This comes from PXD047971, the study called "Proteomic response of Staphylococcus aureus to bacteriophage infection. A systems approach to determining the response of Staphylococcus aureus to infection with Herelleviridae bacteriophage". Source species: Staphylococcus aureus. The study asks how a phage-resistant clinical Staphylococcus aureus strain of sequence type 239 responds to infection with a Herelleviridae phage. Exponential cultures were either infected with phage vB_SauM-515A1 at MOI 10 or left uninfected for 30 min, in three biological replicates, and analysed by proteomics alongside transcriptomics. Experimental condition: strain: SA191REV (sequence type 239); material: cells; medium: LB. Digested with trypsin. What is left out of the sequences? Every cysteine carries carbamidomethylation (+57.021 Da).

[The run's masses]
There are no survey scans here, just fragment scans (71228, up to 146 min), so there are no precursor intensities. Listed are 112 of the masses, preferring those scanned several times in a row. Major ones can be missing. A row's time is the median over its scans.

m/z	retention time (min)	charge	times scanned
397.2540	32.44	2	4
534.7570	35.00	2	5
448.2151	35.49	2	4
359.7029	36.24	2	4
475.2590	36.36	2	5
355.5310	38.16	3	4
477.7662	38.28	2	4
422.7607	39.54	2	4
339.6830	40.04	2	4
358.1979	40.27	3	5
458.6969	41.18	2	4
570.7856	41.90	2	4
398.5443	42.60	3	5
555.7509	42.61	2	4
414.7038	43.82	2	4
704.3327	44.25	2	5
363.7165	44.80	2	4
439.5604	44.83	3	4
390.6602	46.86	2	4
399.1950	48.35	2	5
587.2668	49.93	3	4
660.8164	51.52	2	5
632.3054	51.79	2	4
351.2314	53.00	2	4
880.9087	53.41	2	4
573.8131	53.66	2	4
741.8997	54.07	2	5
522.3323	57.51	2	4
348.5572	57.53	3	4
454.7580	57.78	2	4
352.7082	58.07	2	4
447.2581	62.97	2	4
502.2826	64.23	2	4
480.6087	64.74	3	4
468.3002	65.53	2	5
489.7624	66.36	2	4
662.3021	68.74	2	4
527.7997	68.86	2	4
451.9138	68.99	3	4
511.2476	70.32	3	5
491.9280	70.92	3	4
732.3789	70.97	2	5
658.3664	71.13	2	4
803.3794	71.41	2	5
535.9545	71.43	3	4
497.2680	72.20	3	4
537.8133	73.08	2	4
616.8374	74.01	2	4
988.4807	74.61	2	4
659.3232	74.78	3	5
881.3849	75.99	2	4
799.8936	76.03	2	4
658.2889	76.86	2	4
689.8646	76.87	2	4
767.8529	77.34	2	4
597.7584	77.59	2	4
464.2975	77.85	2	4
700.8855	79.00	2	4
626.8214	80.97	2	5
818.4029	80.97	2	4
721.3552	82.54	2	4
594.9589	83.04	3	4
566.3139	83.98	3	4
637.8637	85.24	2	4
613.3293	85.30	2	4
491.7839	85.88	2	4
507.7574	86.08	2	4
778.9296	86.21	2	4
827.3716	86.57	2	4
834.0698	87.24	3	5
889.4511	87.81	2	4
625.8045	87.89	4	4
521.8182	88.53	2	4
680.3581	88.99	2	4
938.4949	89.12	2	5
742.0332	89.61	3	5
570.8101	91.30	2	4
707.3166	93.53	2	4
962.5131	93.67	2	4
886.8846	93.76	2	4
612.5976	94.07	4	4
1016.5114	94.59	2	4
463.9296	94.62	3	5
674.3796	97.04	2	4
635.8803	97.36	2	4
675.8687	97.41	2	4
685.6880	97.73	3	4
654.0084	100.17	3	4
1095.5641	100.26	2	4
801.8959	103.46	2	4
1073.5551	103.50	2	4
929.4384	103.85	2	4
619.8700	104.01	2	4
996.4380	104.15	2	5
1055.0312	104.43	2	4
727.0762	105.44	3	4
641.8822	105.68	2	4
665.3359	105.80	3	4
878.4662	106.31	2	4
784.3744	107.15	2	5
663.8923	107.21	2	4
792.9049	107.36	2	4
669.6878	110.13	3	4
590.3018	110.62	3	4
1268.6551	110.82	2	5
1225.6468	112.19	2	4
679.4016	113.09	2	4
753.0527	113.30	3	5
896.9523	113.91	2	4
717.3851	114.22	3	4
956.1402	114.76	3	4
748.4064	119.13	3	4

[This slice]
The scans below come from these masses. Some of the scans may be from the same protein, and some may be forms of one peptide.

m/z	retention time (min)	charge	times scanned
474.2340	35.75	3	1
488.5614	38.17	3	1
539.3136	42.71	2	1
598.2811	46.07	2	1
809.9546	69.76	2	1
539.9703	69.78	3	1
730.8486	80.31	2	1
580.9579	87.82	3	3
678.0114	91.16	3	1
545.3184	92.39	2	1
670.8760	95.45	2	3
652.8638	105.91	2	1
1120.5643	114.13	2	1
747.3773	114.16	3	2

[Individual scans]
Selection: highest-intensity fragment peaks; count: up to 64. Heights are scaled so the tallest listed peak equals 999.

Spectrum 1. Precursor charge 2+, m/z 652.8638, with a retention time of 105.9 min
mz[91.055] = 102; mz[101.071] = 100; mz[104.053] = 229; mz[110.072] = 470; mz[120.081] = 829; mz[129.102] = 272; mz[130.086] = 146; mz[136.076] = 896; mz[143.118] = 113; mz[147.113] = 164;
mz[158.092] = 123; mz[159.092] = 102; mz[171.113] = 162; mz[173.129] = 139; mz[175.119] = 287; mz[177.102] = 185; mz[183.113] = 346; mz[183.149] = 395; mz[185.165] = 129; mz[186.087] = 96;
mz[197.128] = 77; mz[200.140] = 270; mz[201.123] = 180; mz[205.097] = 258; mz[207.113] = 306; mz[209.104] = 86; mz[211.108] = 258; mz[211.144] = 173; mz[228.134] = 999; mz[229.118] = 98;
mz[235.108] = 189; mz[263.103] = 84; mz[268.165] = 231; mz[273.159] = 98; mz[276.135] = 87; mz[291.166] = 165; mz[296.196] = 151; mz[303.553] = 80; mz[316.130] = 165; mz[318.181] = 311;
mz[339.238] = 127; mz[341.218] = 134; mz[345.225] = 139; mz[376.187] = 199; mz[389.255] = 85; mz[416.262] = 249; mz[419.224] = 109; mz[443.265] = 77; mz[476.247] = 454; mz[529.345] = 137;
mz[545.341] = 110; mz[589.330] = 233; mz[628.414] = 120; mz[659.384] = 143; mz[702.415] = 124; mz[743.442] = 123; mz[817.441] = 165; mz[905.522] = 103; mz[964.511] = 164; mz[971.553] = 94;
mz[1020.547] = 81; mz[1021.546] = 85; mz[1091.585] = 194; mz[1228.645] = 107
Putative peptide: LNIFDIIGQGSK, probability 99%
Source protein: UPF0324 membrane protein SAV0341 (SAV0341, Q99WN6)
Explained peaks: 228.13 (b2), 120.08 (imm. F), 476.25 (y5), 129.10 (y1-H2O), 200.14 (a2), 211.11 (b2-NH3), 589.33 (y6), 376.19 (int IFD), 817.44 (y8), 291.17 (y3), 147.11 (y1), 964.51 (y9), 130.09 (y1-NH3), 341.22 (b3), 702.42 (y7), 419.22 (y4), 101.07 (imm. Q), 273.16 (y3-H2O)

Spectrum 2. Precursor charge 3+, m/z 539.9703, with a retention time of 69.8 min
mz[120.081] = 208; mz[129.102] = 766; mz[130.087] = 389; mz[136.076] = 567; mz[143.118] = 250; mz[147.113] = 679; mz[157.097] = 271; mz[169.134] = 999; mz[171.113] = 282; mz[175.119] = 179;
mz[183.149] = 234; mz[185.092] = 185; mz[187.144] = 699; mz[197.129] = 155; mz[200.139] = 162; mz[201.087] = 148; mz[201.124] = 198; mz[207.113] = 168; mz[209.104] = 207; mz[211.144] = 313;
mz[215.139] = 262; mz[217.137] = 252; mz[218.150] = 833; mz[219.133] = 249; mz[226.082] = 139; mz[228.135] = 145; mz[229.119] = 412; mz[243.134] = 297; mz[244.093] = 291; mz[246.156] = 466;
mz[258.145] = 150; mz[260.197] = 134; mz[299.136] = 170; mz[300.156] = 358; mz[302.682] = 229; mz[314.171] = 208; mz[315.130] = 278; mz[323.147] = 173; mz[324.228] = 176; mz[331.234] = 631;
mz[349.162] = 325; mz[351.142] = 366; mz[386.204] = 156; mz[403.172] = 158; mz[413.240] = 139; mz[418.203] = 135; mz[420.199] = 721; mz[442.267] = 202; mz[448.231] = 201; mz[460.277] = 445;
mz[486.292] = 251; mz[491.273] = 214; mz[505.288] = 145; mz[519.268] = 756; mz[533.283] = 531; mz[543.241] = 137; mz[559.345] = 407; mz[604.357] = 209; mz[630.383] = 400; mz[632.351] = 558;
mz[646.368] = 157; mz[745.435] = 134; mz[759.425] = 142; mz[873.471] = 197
Putative peptide: VPNHAIINEAVEIAK, probability 99%
Source protein: 16S rRNA (cytosine(967)-C(5))-methyltransferase (TMSFP482_11030, A0A5S9EV71)
Explained peaks: 169.13 (a2), 218.15 (y2), 129.10 (y1-H2O), 519.27 (b5), 420.20 (int PNHA), 147.11 (y1), 331.23 (y3), 632.35 (b6), 533.28 (int PNHAI), 460.28 (y4), 559.35 (y5), 630.38 (y6), 130.09 (y1-NH3), 300.16 (int EAV), 349.16 (int PNH), 315.13 (int NEA), 491.27 (a5), 604.36 (a6), 314.17 (int EIA), 442.27 (y4-H2O), 448.23 (b4), 201.12 (y2-NH3), 873.47 (y8), 323.15 (int NHA), 200.14 (y2-H2O), 646.37 (int PNHAII), 197.13 (b2), 759.43 (y7), 413.24 (int AVEI), 745.44 (b7)

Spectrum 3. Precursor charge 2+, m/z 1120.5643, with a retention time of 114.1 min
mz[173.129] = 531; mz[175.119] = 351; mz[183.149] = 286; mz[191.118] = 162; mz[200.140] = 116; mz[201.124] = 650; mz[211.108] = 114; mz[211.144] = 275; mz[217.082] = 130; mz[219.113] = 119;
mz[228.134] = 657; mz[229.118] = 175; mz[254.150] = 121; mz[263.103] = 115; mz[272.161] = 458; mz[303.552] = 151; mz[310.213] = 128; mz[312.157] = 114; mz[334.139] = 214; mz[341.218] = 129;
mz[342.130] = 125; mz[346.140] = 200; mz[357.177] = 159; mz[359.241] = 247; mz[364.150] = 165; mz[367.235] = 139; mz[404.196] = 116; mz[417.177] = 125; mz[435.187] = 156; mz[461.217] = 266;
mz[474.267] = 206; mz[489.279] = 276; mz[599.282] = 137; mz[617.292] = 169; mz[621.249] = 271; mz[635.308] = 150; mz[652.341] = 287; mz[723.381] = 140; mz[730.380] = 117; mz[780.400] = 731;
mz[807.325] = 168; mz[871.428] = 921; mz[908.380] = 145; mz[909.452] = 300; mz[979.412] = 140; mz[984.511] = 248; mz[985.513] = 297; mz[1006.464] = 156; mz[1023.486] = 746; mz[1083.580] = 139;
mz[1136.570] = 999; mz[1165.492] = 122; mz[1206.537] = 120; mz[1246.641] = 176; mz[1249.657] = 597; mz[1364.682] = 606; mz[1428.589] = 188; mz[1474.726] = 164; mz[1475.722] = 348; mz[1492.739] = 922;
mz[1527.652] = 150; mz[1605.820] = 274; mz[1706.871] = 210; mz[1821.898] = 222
Putative peptide: SLAFDTIQDILNEGAYSNLR, probability 99%
Source protein: 16S rRNA (cytosine(967)-C(5))-methyltransferase (TMSFP482_11030, A0A5S9EV71)
Explained peaks: 1136.57 (y10), 1492.74 (y13), 1023.49 (y9), 780.40 (y7), 228.13 (int LN), 201.12 (b2), 1364.68 (y12), 1249.66 (y11), 173.13 (a2), 272.16 (b3), 175.12 (y1), 1475.72 (y13-NH3), 909.45 (y8), 652.34 (y5), 489.28 (y4), 1605.82 (y14), 1821.90 (y16), 334.14 (int AFD), 1706.87 (y15), 346.14 (int FDT-H2O), 617.29 (b6-H2O), 364.15 (int FDT), 1474.73 (y13-H2O), 191.12 (int AF-CO), 357.18 (int IQD), 435.19 (int AFDT), 1006.46 (y9-NH3), 635.31 (b6), 723.38 (y6), 217.08 (int DT), 341.22 (int ILN), 254.15 (b3-H2O), 219.11 (int AF), 730.38 (b7-H2O), 200.14 (int LN-CO), 263.10 (int FD)
Probably mixed in: VESGVQLVDFWATWCGPCK/2 at m/z 1120.02, with 229.12 (b2), 404.20 (y3), 461.22 (y4), 621.25 (y5), 807.33 (y6), 908.38 (y7), 979.41 (y8), 1165.49 (y9)

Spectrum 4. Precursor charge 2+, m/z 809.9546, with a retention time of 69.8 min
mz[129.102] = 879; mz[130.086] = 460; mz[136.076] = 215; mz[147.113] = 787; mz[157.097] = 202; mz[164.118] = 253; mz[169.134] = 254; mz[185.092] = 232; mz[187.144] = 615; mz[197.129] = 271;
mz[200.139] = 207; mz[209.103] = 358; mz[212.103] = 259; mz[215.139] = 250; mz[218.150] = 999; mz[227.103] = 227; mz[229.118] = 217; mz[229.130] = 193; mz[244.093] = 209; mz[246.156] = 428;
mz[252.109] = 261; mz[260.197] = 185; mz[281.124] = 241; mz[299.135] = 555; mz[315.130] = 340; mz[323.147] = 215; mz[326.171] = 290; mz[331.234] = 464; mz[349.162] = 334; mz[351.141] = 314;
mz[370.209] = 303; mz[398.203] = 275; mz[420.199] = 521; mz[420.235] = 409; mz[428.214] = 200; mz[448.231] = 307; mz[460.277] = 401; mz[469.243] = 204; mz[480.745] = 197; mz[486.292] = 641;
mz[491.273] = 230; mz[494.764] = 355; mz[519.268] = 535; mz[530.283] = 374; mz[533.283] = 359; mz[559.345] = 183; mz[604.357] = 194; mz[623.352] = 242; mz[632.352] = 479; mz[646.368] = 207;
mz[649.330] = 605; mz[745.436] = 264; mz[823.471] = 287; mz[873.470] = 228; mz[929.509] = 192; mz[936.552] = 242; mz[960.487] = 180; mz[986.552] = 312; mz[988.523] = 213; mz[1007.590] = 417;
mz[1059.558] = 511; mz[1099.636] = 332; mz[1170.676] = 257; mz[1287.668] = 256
Putative peptide: VPNHAIINEAVEIAK isolated at M+1, probability 99%
Source protein: 16S rRNA (cytosine(967)-C(5))-methyltransferase (TMSFP482_11030, A0A5S9EV71)
Explained peaks: 218.15 (y2), 129.10 (y1-H2O), 147.11 (y1), 519.27 (b5), 420.20 (int PNHA), 1059.56 (b10), 632.35 (b6), 331.23 (y3), 130.09 (y1-NH3), 420.24 (a4), 460.28 (y4), 530.28 (b10 2+), 533.28 (int PNHAI), 494.76 (b9 2+), 315.13 (int NEA), 349.16 (int PNH), 1099.64 (y10), 986.55 (y9), 448.23 (b4), 197.13 (b2), 745.44 (b7), 1170.68 (y11), 1287.67 (b12), 169.13 (a2), 491.27 (a5), 873.47 (y8), 323.15 (int NHA), 988.52 (b9), 200.14 (y2-H2O), 646.37 (int PNHAII), 428.21 (int INEA), 604.36 (a6), 559.35 (y5)

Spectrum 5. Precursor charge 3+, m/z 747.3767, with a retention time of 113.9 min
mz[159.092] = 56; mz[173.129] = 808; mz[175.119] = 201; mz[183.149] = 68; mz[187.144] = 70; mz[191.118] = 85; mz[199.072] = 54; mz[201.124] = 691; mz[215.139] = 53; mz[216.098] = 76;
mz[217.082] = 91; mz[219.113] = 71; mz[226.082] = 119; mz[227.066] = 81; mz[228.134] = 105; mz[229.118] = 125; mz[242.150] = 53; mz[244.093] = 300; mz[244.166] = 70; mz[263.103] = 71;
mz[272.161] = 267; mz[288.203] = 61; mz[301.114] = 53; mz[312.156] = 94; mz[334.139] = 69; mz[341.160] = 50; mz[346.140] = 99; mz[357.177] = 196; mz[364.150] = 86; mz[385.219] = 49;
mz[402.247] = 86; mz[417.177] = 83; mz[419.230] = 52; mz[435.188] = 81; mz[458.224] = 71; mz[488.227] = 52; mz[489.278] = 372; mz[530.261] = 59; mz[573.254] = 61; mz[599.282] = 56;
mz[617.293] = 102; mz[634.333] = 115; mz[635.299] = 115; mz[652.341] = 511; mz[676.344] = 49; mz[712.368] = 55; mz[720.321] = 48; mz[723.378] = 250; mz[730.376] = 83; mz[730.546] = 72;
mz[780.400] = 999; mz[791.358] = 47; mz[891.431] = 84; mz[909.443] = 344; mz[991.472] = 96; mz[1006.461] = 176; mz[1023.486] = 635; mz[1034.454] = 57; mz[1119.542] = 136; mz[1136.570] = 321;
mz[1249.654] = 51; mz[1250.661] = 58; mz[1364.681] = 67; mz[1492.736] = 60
Same neutral mass as scan 3, in a different charge state and at about the same time. The peaks in common include that scan's y6, y7, y8, y9, y10, y11, y12 and y13.
Putative peptide: SLAFDTIQDILNEGAYSNLR, probability 99%
Source protein: 16S rRNA (cytosine(967)-C(5))-methyltransferase (TMSFP482_11030, A0A5S9EV71)
Explained peaks: 780.40 (y7), 173.13 (a2), 201.12 (b2), 1023.49 (y9), 652.34 (y5), 489.28 (y4), 909.44 (y8), 1136.57 (y10), 244.09 (int QD), 272.16 (b3), 723.38 (y6), 175.12 (y1), 357.18 (int IQD), 1006.46 (y9-NH3), 1119.54 (y10-NH3), 229.12 (int DI), 634.33 (y5-H2O), 635.30 (b6), 228.13 (int LN), 617.29 (b6-H2O), 346.14 (int FDT-H2O), 991.47 (b9), 217.08 (int DT), 364.15 (int FDT), 402.25 (y3), 191.12 (int AF-CO), 891.43 (y8-H2O), 730.38 (b7-H2O), 435.19 (int AFDT), 216.10 (int QD-CO), 219.11 (int AF), 263.10 (int FD), 458.22 (int DTIQ), 244.17 (a3), 187.14 (int TI-CO), 334.14 (int AFD), 1364.68 (y12), 288.20 (y2), 1492.74 (y13), 1250.66 (y11 iso1), 199.07 (int DT-H2O), 242.15 (int IQ), 215.14 (int TI), 301.11 (int NEG), 419.23 (b4), 1249.65 (y11), 385.22 (y3-NH3)

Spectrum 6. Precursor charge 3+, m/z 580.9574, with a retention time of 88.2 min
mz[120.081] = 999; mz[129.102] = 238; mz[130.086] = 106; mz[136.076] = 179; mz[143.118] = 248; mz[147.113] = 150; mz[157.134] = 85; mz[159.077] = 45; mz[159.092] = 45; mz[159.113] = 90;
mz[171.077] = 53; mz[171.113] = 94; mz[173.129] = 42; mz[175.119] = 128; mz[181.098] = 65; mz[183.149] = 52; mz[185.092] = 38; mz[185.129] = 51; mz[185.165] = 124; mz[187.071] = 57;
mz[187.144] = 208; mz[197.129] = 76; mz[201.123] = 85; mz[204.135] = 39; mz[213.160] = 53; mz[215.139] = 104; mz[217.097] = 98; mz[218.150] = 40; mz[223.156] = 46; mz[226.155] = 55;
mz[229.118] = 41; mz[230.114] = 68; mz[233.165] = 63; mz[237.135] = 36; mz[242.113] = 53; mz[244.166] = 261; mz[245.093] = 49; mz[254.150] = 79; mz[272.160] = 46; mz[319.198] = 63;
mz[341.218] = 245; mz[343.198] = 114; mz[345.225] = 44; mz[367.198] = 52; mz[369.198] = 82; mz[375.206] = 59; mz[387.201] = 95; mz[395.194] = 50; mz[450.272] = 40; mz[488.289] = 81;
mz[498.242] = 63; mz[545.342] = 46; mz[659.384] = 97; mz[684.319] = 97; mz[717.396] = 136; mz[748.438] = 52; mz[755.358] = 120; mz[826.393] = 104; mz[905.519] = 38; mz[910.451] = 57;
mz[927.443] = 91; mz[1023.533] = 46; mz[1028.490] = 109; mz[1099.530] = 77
Putative peptide: unassigned
Some peaks fit a peptide that may have been co-isolated: GITITSAATTAAWEGHR/3 at m/z 581.63, with 171.11 (b2), 175.12 (y1), 272.16 (b3), 369.20 (y3), 498.24 (y4), 684.32 (y5), 755.36 (y6), 826.39 (y7), 927.44 (y8), 1028.49 (y9), 1099.53 (y10)

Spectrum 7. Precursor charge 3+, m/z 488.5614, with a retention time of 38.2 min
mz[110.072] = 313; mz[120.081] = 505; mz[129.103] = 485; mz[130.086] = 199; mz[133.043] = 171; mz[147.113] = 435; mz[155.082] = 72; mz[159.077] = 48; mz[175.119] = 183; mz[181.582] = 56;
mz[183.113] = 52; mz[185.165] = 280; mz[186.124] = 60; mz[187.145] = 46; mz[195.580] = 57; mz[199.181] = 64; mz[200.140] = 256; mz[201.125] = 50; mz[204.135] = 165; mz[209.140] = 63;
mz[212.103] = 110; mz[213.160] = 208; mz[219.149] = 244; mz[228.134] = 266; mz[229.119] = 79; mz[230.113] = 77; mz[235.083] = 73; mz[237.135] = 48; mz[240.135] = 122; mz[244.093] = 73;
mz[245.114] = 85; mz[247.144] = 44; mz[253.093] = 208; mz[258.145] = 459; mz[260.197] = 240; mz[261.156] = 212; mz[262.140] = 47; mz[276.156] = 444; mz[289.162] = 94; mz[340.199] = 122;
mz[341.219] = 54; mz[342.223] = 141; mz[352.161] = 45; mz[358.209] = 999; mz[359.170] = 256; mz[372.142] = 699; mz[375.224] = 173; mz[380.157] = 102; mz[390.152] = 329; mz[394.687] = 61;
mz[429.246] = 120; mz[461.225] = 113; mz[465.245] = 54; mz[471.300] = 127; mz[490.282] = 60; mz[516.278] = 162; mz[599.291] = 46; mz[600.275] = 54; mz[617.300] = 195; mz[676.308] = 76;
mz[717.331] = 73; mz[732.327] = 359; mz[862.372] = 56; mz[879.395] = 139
Putative peptide: HDHVLDACSAPGGK, probability 99%
Source protein: 16S rRNA (cytosine(967)-C(5))-methyltransferase (TMSFP482_11030, A0A5S9EV71)
Explained peaks: 358.21 (y4), 372.14 (b3-H2O), 129.10 (y1-H2O), 147.11 (y1), 390.15 (b3), 110.07 (imm. H), 185.17 (int VL-CO), 359.17 (b6 2+), 261.16 (y3), 213.16 (int VL), 253.09 (b2), 130.09 (y1-NH3), 133.04 (imm. C(cam)), 204.14 (y2), 516.28 (y6), 340.20 (y4-H2O), 429.25 (y5), 212.10 (int PGG), 245.11 (b4 2+), 229.12 (int LD), 676.31 (y7), 717.33 (b6), 235.08 (b2-H2O), 155.08 (int PG), 209.14 (int HV-CO), 394.69 (b7 2+), 186.12 (y2-H2O), 195.58 (b3 2+), 862.37 (y9), 465.25 (int DHVL), 201.13 (int LD-CO), 159.08 (int SA), 237.14 (int HV), 352.16 (int DHV)

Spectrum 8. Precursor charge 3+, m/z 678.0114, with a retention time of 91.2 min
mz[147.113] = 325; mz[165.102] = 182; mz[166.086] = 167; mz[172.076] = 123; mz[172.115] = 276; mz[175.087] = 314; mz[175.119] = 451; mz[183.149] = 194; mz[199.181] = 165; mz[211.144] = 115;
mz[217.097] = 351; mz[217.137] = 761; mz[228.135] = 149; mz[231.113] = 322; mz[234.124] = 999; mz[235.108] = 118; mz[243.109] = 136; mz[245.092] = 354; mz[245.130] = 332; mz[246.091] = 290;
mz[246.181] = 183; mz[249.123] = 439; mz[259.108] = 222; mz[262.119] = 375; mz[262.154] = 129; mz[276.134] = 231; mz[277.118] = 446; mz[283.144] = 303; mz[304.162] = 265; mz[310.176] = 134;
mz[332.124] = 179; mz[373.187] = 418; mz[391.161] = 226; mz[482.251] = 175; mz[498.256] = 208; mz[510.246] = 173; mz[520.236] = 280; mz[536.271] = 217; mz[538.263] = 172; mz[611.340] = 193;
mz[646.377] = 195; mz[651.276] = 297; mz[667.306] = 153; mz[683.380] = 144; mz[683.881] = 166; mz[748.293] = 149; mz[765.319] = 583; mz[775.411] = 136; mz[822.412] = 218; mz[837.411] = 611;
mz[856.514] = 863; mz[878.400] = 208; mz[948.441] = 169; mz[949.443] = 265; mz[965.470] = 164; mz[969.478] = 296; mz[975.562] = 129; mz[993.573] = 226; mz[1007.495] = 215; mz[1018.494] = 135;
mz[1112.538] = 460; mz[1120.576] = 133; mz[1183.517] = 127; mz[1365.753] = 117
Putative peptide: NFEFEPFQHPITGELVK, probability 99%
Source protein: 16S rRNA (cytosine(967)-C(5))-methyltransferase (TMSFP482_11030, A0A5S9EV71)
Explained peaks: 234.12 (a2), 856.51 (y8), 373.19 (int PFQ), 262.12 (b2), 245.09 (b2-NH3), 147.11 (y1), 391.16 (b3), 993.57 (y9), 498.26 (int PITGE), 646.38 (y6), 611.34 (int PITGEL), 246.18 (y2), 510.25 (int PFQH), 683.88 (y12 2+ iso1), 683.38 (y12 2+), 975.56 (y9-H2O), 1365.75 (y12)
Probably mixed in: NQITHIDFLAINMSEER/3 at m/z 677.67, with 175.12 (y1), 243.11 (b2), 304.16 (y2), 520.24 (y4), 651.28 (y5), 765.32 (y6), 822.41 (b7), 878.40 (y7), 949.44 (y8), 969.48 (b8)

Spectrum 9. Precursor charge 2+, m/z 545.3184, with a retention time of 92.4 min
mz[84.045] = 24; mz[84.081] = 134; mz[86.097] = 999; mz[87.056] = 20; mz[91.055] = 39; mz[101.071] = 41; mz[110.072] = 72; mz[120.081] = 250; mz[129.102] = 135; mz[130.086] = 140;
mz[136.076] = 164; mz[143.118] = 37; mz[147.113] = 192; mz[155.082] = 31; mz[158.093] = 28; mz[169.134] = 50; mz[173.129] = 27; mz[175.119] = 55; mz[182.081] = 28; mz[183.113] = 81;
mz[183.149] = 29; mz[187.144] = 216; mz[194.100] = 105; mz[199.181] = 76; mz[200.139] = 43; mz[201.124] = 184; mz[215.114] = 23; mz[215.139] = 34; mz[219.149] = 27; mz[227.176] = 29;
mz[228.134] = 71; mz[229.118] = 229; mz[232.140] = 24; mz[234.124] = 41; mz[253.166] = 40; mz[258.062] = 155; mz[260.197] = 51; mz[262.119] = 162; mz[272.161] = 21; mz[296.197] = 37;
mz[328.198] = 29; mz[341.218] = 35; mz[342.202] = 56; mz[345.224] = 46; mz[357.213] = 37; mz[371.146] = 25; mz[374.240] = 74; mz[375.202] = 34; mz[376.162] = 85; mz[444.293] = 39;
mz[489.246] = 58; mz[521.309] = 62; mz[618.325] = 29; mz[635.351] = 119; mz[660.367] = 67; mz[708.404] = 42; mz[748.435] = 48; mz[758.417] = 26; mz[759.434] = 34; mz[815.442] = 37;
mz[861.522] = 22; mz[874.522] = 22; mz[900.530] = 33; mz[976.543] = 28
Putative peptide: IDLINFNIK, probability 99%
Source protein: 16S rRNA (cytosine(967)-C(5))-methyltransferase (TMSFP482_11030, A0A5S9EV71)
Explained peaks: 86.10 (imm. L/I), 120.08 (imm. F), 229.12 (b2), 147.11 (y1), 201.12 (a2), 262.12 (int NF), 130.09 (y1-NH3), 129.10 (y1-H2O), 84.08 (imm. K-NH3), 635.35 (y5), 376.16 (int NFN), 199.18 (int LI-CO), 374.24 (y3), 228.13 (int IN), 521.31 (y4), 489.25 (int INFN), 342.20 (b3), 260.20 (y2), 748.44 (y6), 200.14 (int IN-CO), 234.12 (int NF-CO), 357.21 (y3-NH3), 341.22 (int LIN), 375.20 (int INF), 618.33 (y5-NH3), 227.18 (int LI), 976.54 (y8), 861.52 (y7), 87.06 (imm. N)

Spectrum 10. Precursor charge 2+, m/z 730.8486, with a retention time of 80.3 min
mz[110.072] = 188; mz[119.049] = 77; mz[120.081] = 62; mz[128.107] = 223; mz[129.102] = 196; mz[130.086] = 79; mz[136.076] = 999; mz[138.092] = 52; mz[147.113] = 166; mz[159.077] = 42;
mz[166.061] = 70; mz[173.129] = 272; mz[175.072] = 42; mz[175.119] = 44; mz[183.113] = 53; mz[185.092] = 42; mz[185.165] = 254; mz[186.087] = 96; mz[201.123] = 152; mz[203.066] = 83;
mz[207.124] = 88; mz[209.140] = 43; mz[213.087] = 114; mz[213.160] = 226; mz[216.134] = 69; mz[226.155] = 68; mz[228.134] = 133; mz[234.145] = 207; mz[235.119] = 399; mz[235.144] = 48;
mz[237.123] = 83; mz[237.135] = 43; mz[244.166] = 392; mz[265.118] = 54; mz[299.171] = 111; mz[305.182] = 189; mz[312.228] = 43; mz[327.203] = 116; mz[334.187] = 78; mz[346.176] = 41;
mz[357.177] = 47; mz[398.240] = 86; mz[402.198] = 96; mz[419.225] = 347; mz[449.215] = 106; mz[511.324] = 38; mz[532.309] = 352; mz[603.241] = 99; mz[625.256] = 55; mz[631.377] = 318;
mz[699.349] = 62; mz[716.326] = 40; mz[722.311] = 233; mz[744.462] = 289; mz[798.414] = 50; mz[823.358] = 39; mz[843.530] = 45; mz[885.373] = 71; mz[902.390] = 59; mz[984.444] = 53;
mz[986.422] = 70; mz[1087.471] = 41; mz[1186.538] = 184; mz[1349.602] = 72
Putative peptide: SDLPDFNEIADPK, probability 90%
Source protein: 16S rRNA (cytosine(967)-C(5))-methyltransferase (TMSFP482_11030, A0A5S9EV71)
Explained peaks: 244.17 (y2), 129.10 (y1-H2O), 147.11 (y1), 203.07 (b2), 130.09 (y1-NH3), 226.16 (y2-H2O), 120.08 (imm. F), 175.07 (a2)
Probably mixed in: VTYTPHVDTGDYVIVINASK/3 at m/z 731.38, with 201.12 (b2), 234.15 (y2), 305.18 (y3), 419.23 (y4), 532.31 (y5), 631.38 (y6), 699.35 (b6), 744.46 (y7), 798.41 (b7), 843.53 (y8), 1186.54 (b11), 1349.60 (b12)

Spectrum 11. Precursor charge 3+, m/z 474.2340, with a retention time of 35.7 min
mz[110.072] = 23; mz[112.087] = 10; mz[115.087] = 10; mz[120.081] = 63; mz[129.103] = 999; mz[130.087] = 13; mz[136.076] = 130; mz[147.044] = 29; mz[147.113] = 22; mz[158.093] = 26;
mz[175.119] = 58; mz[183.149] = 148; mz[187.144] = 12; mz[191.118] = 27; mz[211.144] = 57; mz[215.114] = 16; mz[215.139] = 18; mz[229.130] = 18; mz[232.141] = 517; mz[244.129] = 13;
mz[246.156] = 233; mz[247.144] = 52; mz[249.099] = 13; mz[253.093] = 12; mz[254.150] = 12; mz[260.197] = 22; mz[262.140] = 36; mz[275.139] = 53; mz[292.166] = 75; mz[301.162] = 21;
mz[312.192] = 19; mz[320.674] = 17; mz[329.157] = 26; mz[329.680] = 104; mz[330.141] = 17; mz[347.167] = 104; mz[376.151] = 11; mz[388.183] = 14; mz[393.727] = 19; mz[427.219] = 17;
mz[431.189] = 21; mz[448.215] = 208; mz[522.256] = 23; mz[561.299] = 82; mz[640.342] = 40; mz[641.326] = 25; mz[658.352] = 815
Putative peptide: AFQHDATKPYDK, probability 90%
Source protein: 16S rRNA (cytosine(967)-C(5))-methyltransferase (TMSFP482_11030, A0A5S9EV71)
Explained peaks: 129.10 (y1-H2O), 136.08 (imm. Y), 347.17 (b3), 120.08 (imm. F), 262.14 (y2), 191.12 (a2), 329.16 (b3-H2O), 110.07 (imm. H), 522.26 (y4), 147.11 (y1), 330.14 (b3-NH3), 244.13 (y2-H2O), 130.09 (y1-NH3)

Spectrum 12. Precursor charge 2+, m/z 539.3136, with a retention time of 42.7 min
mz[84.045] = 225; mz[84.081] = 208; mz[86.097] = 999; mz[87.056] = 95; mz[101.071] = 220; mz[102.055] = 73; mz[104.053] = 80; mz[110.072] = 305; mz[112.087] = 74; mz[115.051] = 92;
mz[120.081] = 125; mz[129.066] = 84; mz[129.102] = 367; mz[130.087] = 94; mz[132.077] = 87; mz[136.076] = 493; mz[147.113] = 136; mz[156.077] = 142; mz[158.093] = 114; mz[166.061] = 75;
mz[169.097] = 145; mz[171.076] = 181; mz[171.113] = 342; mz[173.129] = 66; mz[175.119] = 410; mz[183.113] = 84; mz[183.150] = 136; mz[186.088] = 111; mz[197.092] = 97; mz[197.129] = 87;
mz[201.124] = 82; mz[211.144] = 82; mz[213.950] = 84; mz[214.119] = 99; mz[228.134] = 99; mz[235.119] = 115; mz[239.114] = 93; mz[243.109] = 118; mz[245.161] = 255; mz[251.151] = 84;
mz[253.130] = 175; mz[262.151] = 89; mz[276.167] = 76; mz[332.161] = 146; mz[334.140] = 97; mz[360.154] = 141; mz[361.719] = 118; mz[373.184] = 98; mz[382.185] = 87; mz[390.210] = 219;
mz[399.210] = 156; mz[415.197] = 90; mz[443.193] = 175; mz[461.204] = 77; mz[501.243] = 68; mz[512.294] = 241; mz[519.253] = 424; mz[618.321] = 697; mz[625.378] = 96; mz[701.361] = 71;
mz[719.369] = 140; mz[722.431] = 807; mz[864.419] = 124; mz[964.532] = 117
Putative peptide: IGGQPIIHSR, probability 99%
Source protein: 16S rRNA (cytosine(967)-C(5))-methyltransferase (TMSFP482_11030, A0A5S9EV71)
Explained peaks: 86.10 (imm. L/I), 722.43 (y6), 175.12 (y1), 171.11 (b2), 110.07 (imm. H), 512.29 (y4), 84.05 (imm. Q-NH3), 101.07 (imm. Q), 399.21 (y3), 361.72 (y6 2+), 243.11 (int GGQ), 964.53 (y9), 158.09 (y1-NH3), 228.13 (b3), 625.38 (y5), 262.15 (y2), 382.19 (y3-NH3), 112.09 (imm. R-NH3)

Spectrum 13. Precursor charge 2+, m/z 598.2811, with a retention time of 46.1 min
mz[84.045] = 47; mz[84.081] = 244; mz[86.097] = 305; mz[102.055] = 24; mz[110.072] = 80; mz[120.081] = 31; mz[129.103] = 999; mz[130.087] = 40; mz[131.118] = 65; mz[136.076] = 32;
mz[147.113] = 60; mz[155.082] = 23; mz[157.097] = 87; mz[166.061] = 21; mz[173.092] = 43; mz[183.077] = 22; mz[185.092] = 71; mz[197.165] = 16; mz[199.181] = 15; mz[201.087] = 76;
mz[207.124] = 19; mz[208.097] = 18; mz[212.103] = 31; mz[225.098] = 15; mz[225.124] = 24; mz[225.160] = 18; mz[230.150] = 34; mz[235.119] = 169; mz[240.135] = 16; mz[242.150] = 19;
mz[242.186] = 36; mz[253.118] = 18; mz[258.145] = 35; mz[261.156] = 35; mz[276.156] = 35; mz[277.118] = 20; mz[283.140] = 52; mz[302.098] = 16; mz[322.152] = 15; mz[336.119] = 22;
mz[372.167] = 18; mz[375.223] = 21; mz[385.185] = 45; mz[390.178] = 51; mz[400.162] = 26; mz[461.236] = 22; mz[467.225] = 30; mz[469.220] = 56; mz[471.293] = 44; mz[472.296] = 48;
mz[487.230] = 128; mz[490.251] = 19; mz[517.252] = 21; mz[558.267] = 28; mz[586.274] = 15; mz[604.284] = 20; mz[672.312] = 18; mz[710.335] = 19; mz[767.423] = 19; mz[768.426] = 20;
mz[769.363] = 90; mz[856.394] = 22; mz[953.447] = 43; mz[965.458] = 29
Putative peptide: LQDEGYDVEK, probability 90%
Source protein: 16S rRNA (cytosine(967)-C(5))-methyltransferase (TMSFP482_11030, A0A5S9EV71)
Explained peaks: 129.10 (y1-H2O), 86.10 (imm. L/I), 84.08 (imm. K-NH3), 147.11 (y1), 84.05 (imm. E-H2O), 130.09 (y1-NH3), 276.16 (y2), 258.15 (y2-H2O), 136.08 (imm. Y), 225.12 (b2-NH3), 102.06 (imm. E), 375.22 (y3), 710.34 (y6), 242.15 (b2), 490.25 (y4)

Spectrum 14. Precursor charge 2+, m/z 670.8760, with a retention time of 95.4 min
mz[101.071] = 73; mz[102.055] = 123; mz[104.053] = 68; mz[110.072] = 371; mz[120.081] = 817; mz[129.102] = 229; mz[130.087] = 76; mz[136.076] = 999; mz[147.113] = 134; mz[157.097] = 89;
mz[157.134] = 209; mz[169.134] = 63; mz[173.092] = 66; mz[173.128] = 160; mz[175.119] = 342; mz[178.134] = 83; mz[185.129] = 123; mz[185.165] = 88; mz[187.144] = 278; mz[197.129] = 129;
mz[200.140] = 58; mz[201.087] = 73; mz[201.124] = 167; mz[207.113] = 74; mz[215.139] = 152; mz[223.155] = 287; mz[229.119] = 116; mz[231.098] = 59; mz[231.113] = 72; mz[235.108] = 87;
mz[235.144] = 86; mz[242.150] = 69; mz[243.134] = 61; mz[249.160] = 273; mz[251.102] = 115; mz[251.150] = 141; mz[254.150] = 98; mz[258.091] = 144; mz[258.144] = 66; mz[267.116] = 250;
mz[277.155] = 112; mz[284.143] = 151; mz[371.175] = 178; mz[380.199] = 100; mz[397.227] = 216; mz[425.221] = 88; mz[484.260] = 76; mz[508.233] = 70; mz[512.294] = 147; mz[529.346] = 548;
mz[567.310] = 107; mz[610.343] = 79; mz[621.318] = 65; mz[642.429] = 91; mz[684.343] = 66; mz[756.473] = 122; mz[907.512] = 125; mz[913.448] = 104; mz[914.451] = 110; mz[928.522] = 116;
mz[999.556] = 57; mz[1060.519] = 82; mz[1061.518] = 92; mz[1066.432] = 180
Putative peptide: ALFTEIVYGTVK, probability 90%
Source protein: 16S rRNA (cytosine(967)-C(5))-methyltransferase (TMSFP482_11030, A0A5S9EV71)
Explained peaks: 136.08 (imm. Y), 120.08 (imm. F), 129.10 (y1-H2O), 157.13 (a2), 147.11 (y1), 102.06 (imm. E), 185.13 (b2), 567.31 (y5), 130.09 (y1-NH3), 258.14 (int GTV)
Probably mixed in: HIPCLITIFGATGDLSHR/3 at m/z 670.02, with 175.12 (y1), 251.15 (b2), 508.23 (b4), 512.29 (y4), 621.32 (b5), 684.34 (y6), 913.45 (y9), 1060.52 (y10)

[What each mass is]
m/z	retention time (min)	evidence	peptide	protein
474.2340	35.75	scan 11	AFQHDATKPYDK	16S rRNA (cytosine(967)-C(5))-methyltransferase (A0A5S9EV71)
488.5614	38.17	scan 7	HDHVLDACSAPGGK	16S rRNA (cytosine(967)-C(5))-methyltransferase (A0A5S9EV71)
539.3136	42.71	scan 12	IGGQPIIHSR	16S rRNA (cytosine(967)-C(5))-methyltransferase (A0A5S9EV71)
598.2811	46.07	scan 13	LQDEGYDVEK	16S rRNA (cytosine(967)-C(5))-methyltransferase (A0A5S9EV71)
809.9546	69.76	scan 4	VPNHAIINEAVEIAK isolated at M+1	16S rRNA (cytosine(967)-C(5))-methyltransferase (A0A5S9EV71)
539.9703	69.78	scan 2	VPNHAIINEAVEIAK	16S rRNA (cytosine(967)-C(5))-methyltransferase (A0A5S9EV71)
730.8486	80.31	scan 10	SDLPDFNEIADPK	16S rRNA (cytosine(967)-C(5))-methyltransferase (A0A5S9EV71)
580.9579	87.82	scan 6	unlabelled	-
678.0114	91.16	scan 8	NFEFEPFQHPITGELVK	16S rRNA (cytosine(967)-C(5))-methyltransferase (A0A5S9EV71)
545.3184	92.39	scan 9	IDLINFNIK	16S rRNA (cytosine(967)-C(5))-methyltransferase (A0A5S9EV71)
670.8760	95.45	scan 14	ALFTEIVYGTVK	16S rRNA (cytosine(967)-C(5))-methyltransferase (A0A5S9EV71)
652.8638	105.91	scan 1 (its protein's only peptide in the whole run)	LNIFDIIGQGSK	SAV0341 (rests on one peptide)
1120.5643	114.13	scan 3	SLAFDTIQDILNEGAYSNLR	16S rRNA (cytosine(967)-C(5))-methyltransferase (A0A5S9EV71)
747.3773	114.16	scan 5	SLAFDTIQDILNEGAYSNLR	16S rRNA (cytosine(967)-C(5))-methyltransferase (A0A5S9EV71)

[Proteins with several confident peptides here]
- Scans 2, 3, 4, 5, 7, 8, 9, 10, 11, 12, 13 and 14: 10 peptides of 16S rRNA (cytosine(967)-C(5))-methyltransferase (TMSFP482_11030, A0A5S9EV71). These scans cover residues 7-26, 42-53, 91-105, 126-138, 195-204, 214-223, 249-262, 286-294, 303-314 and 395-411 of its 435 residues.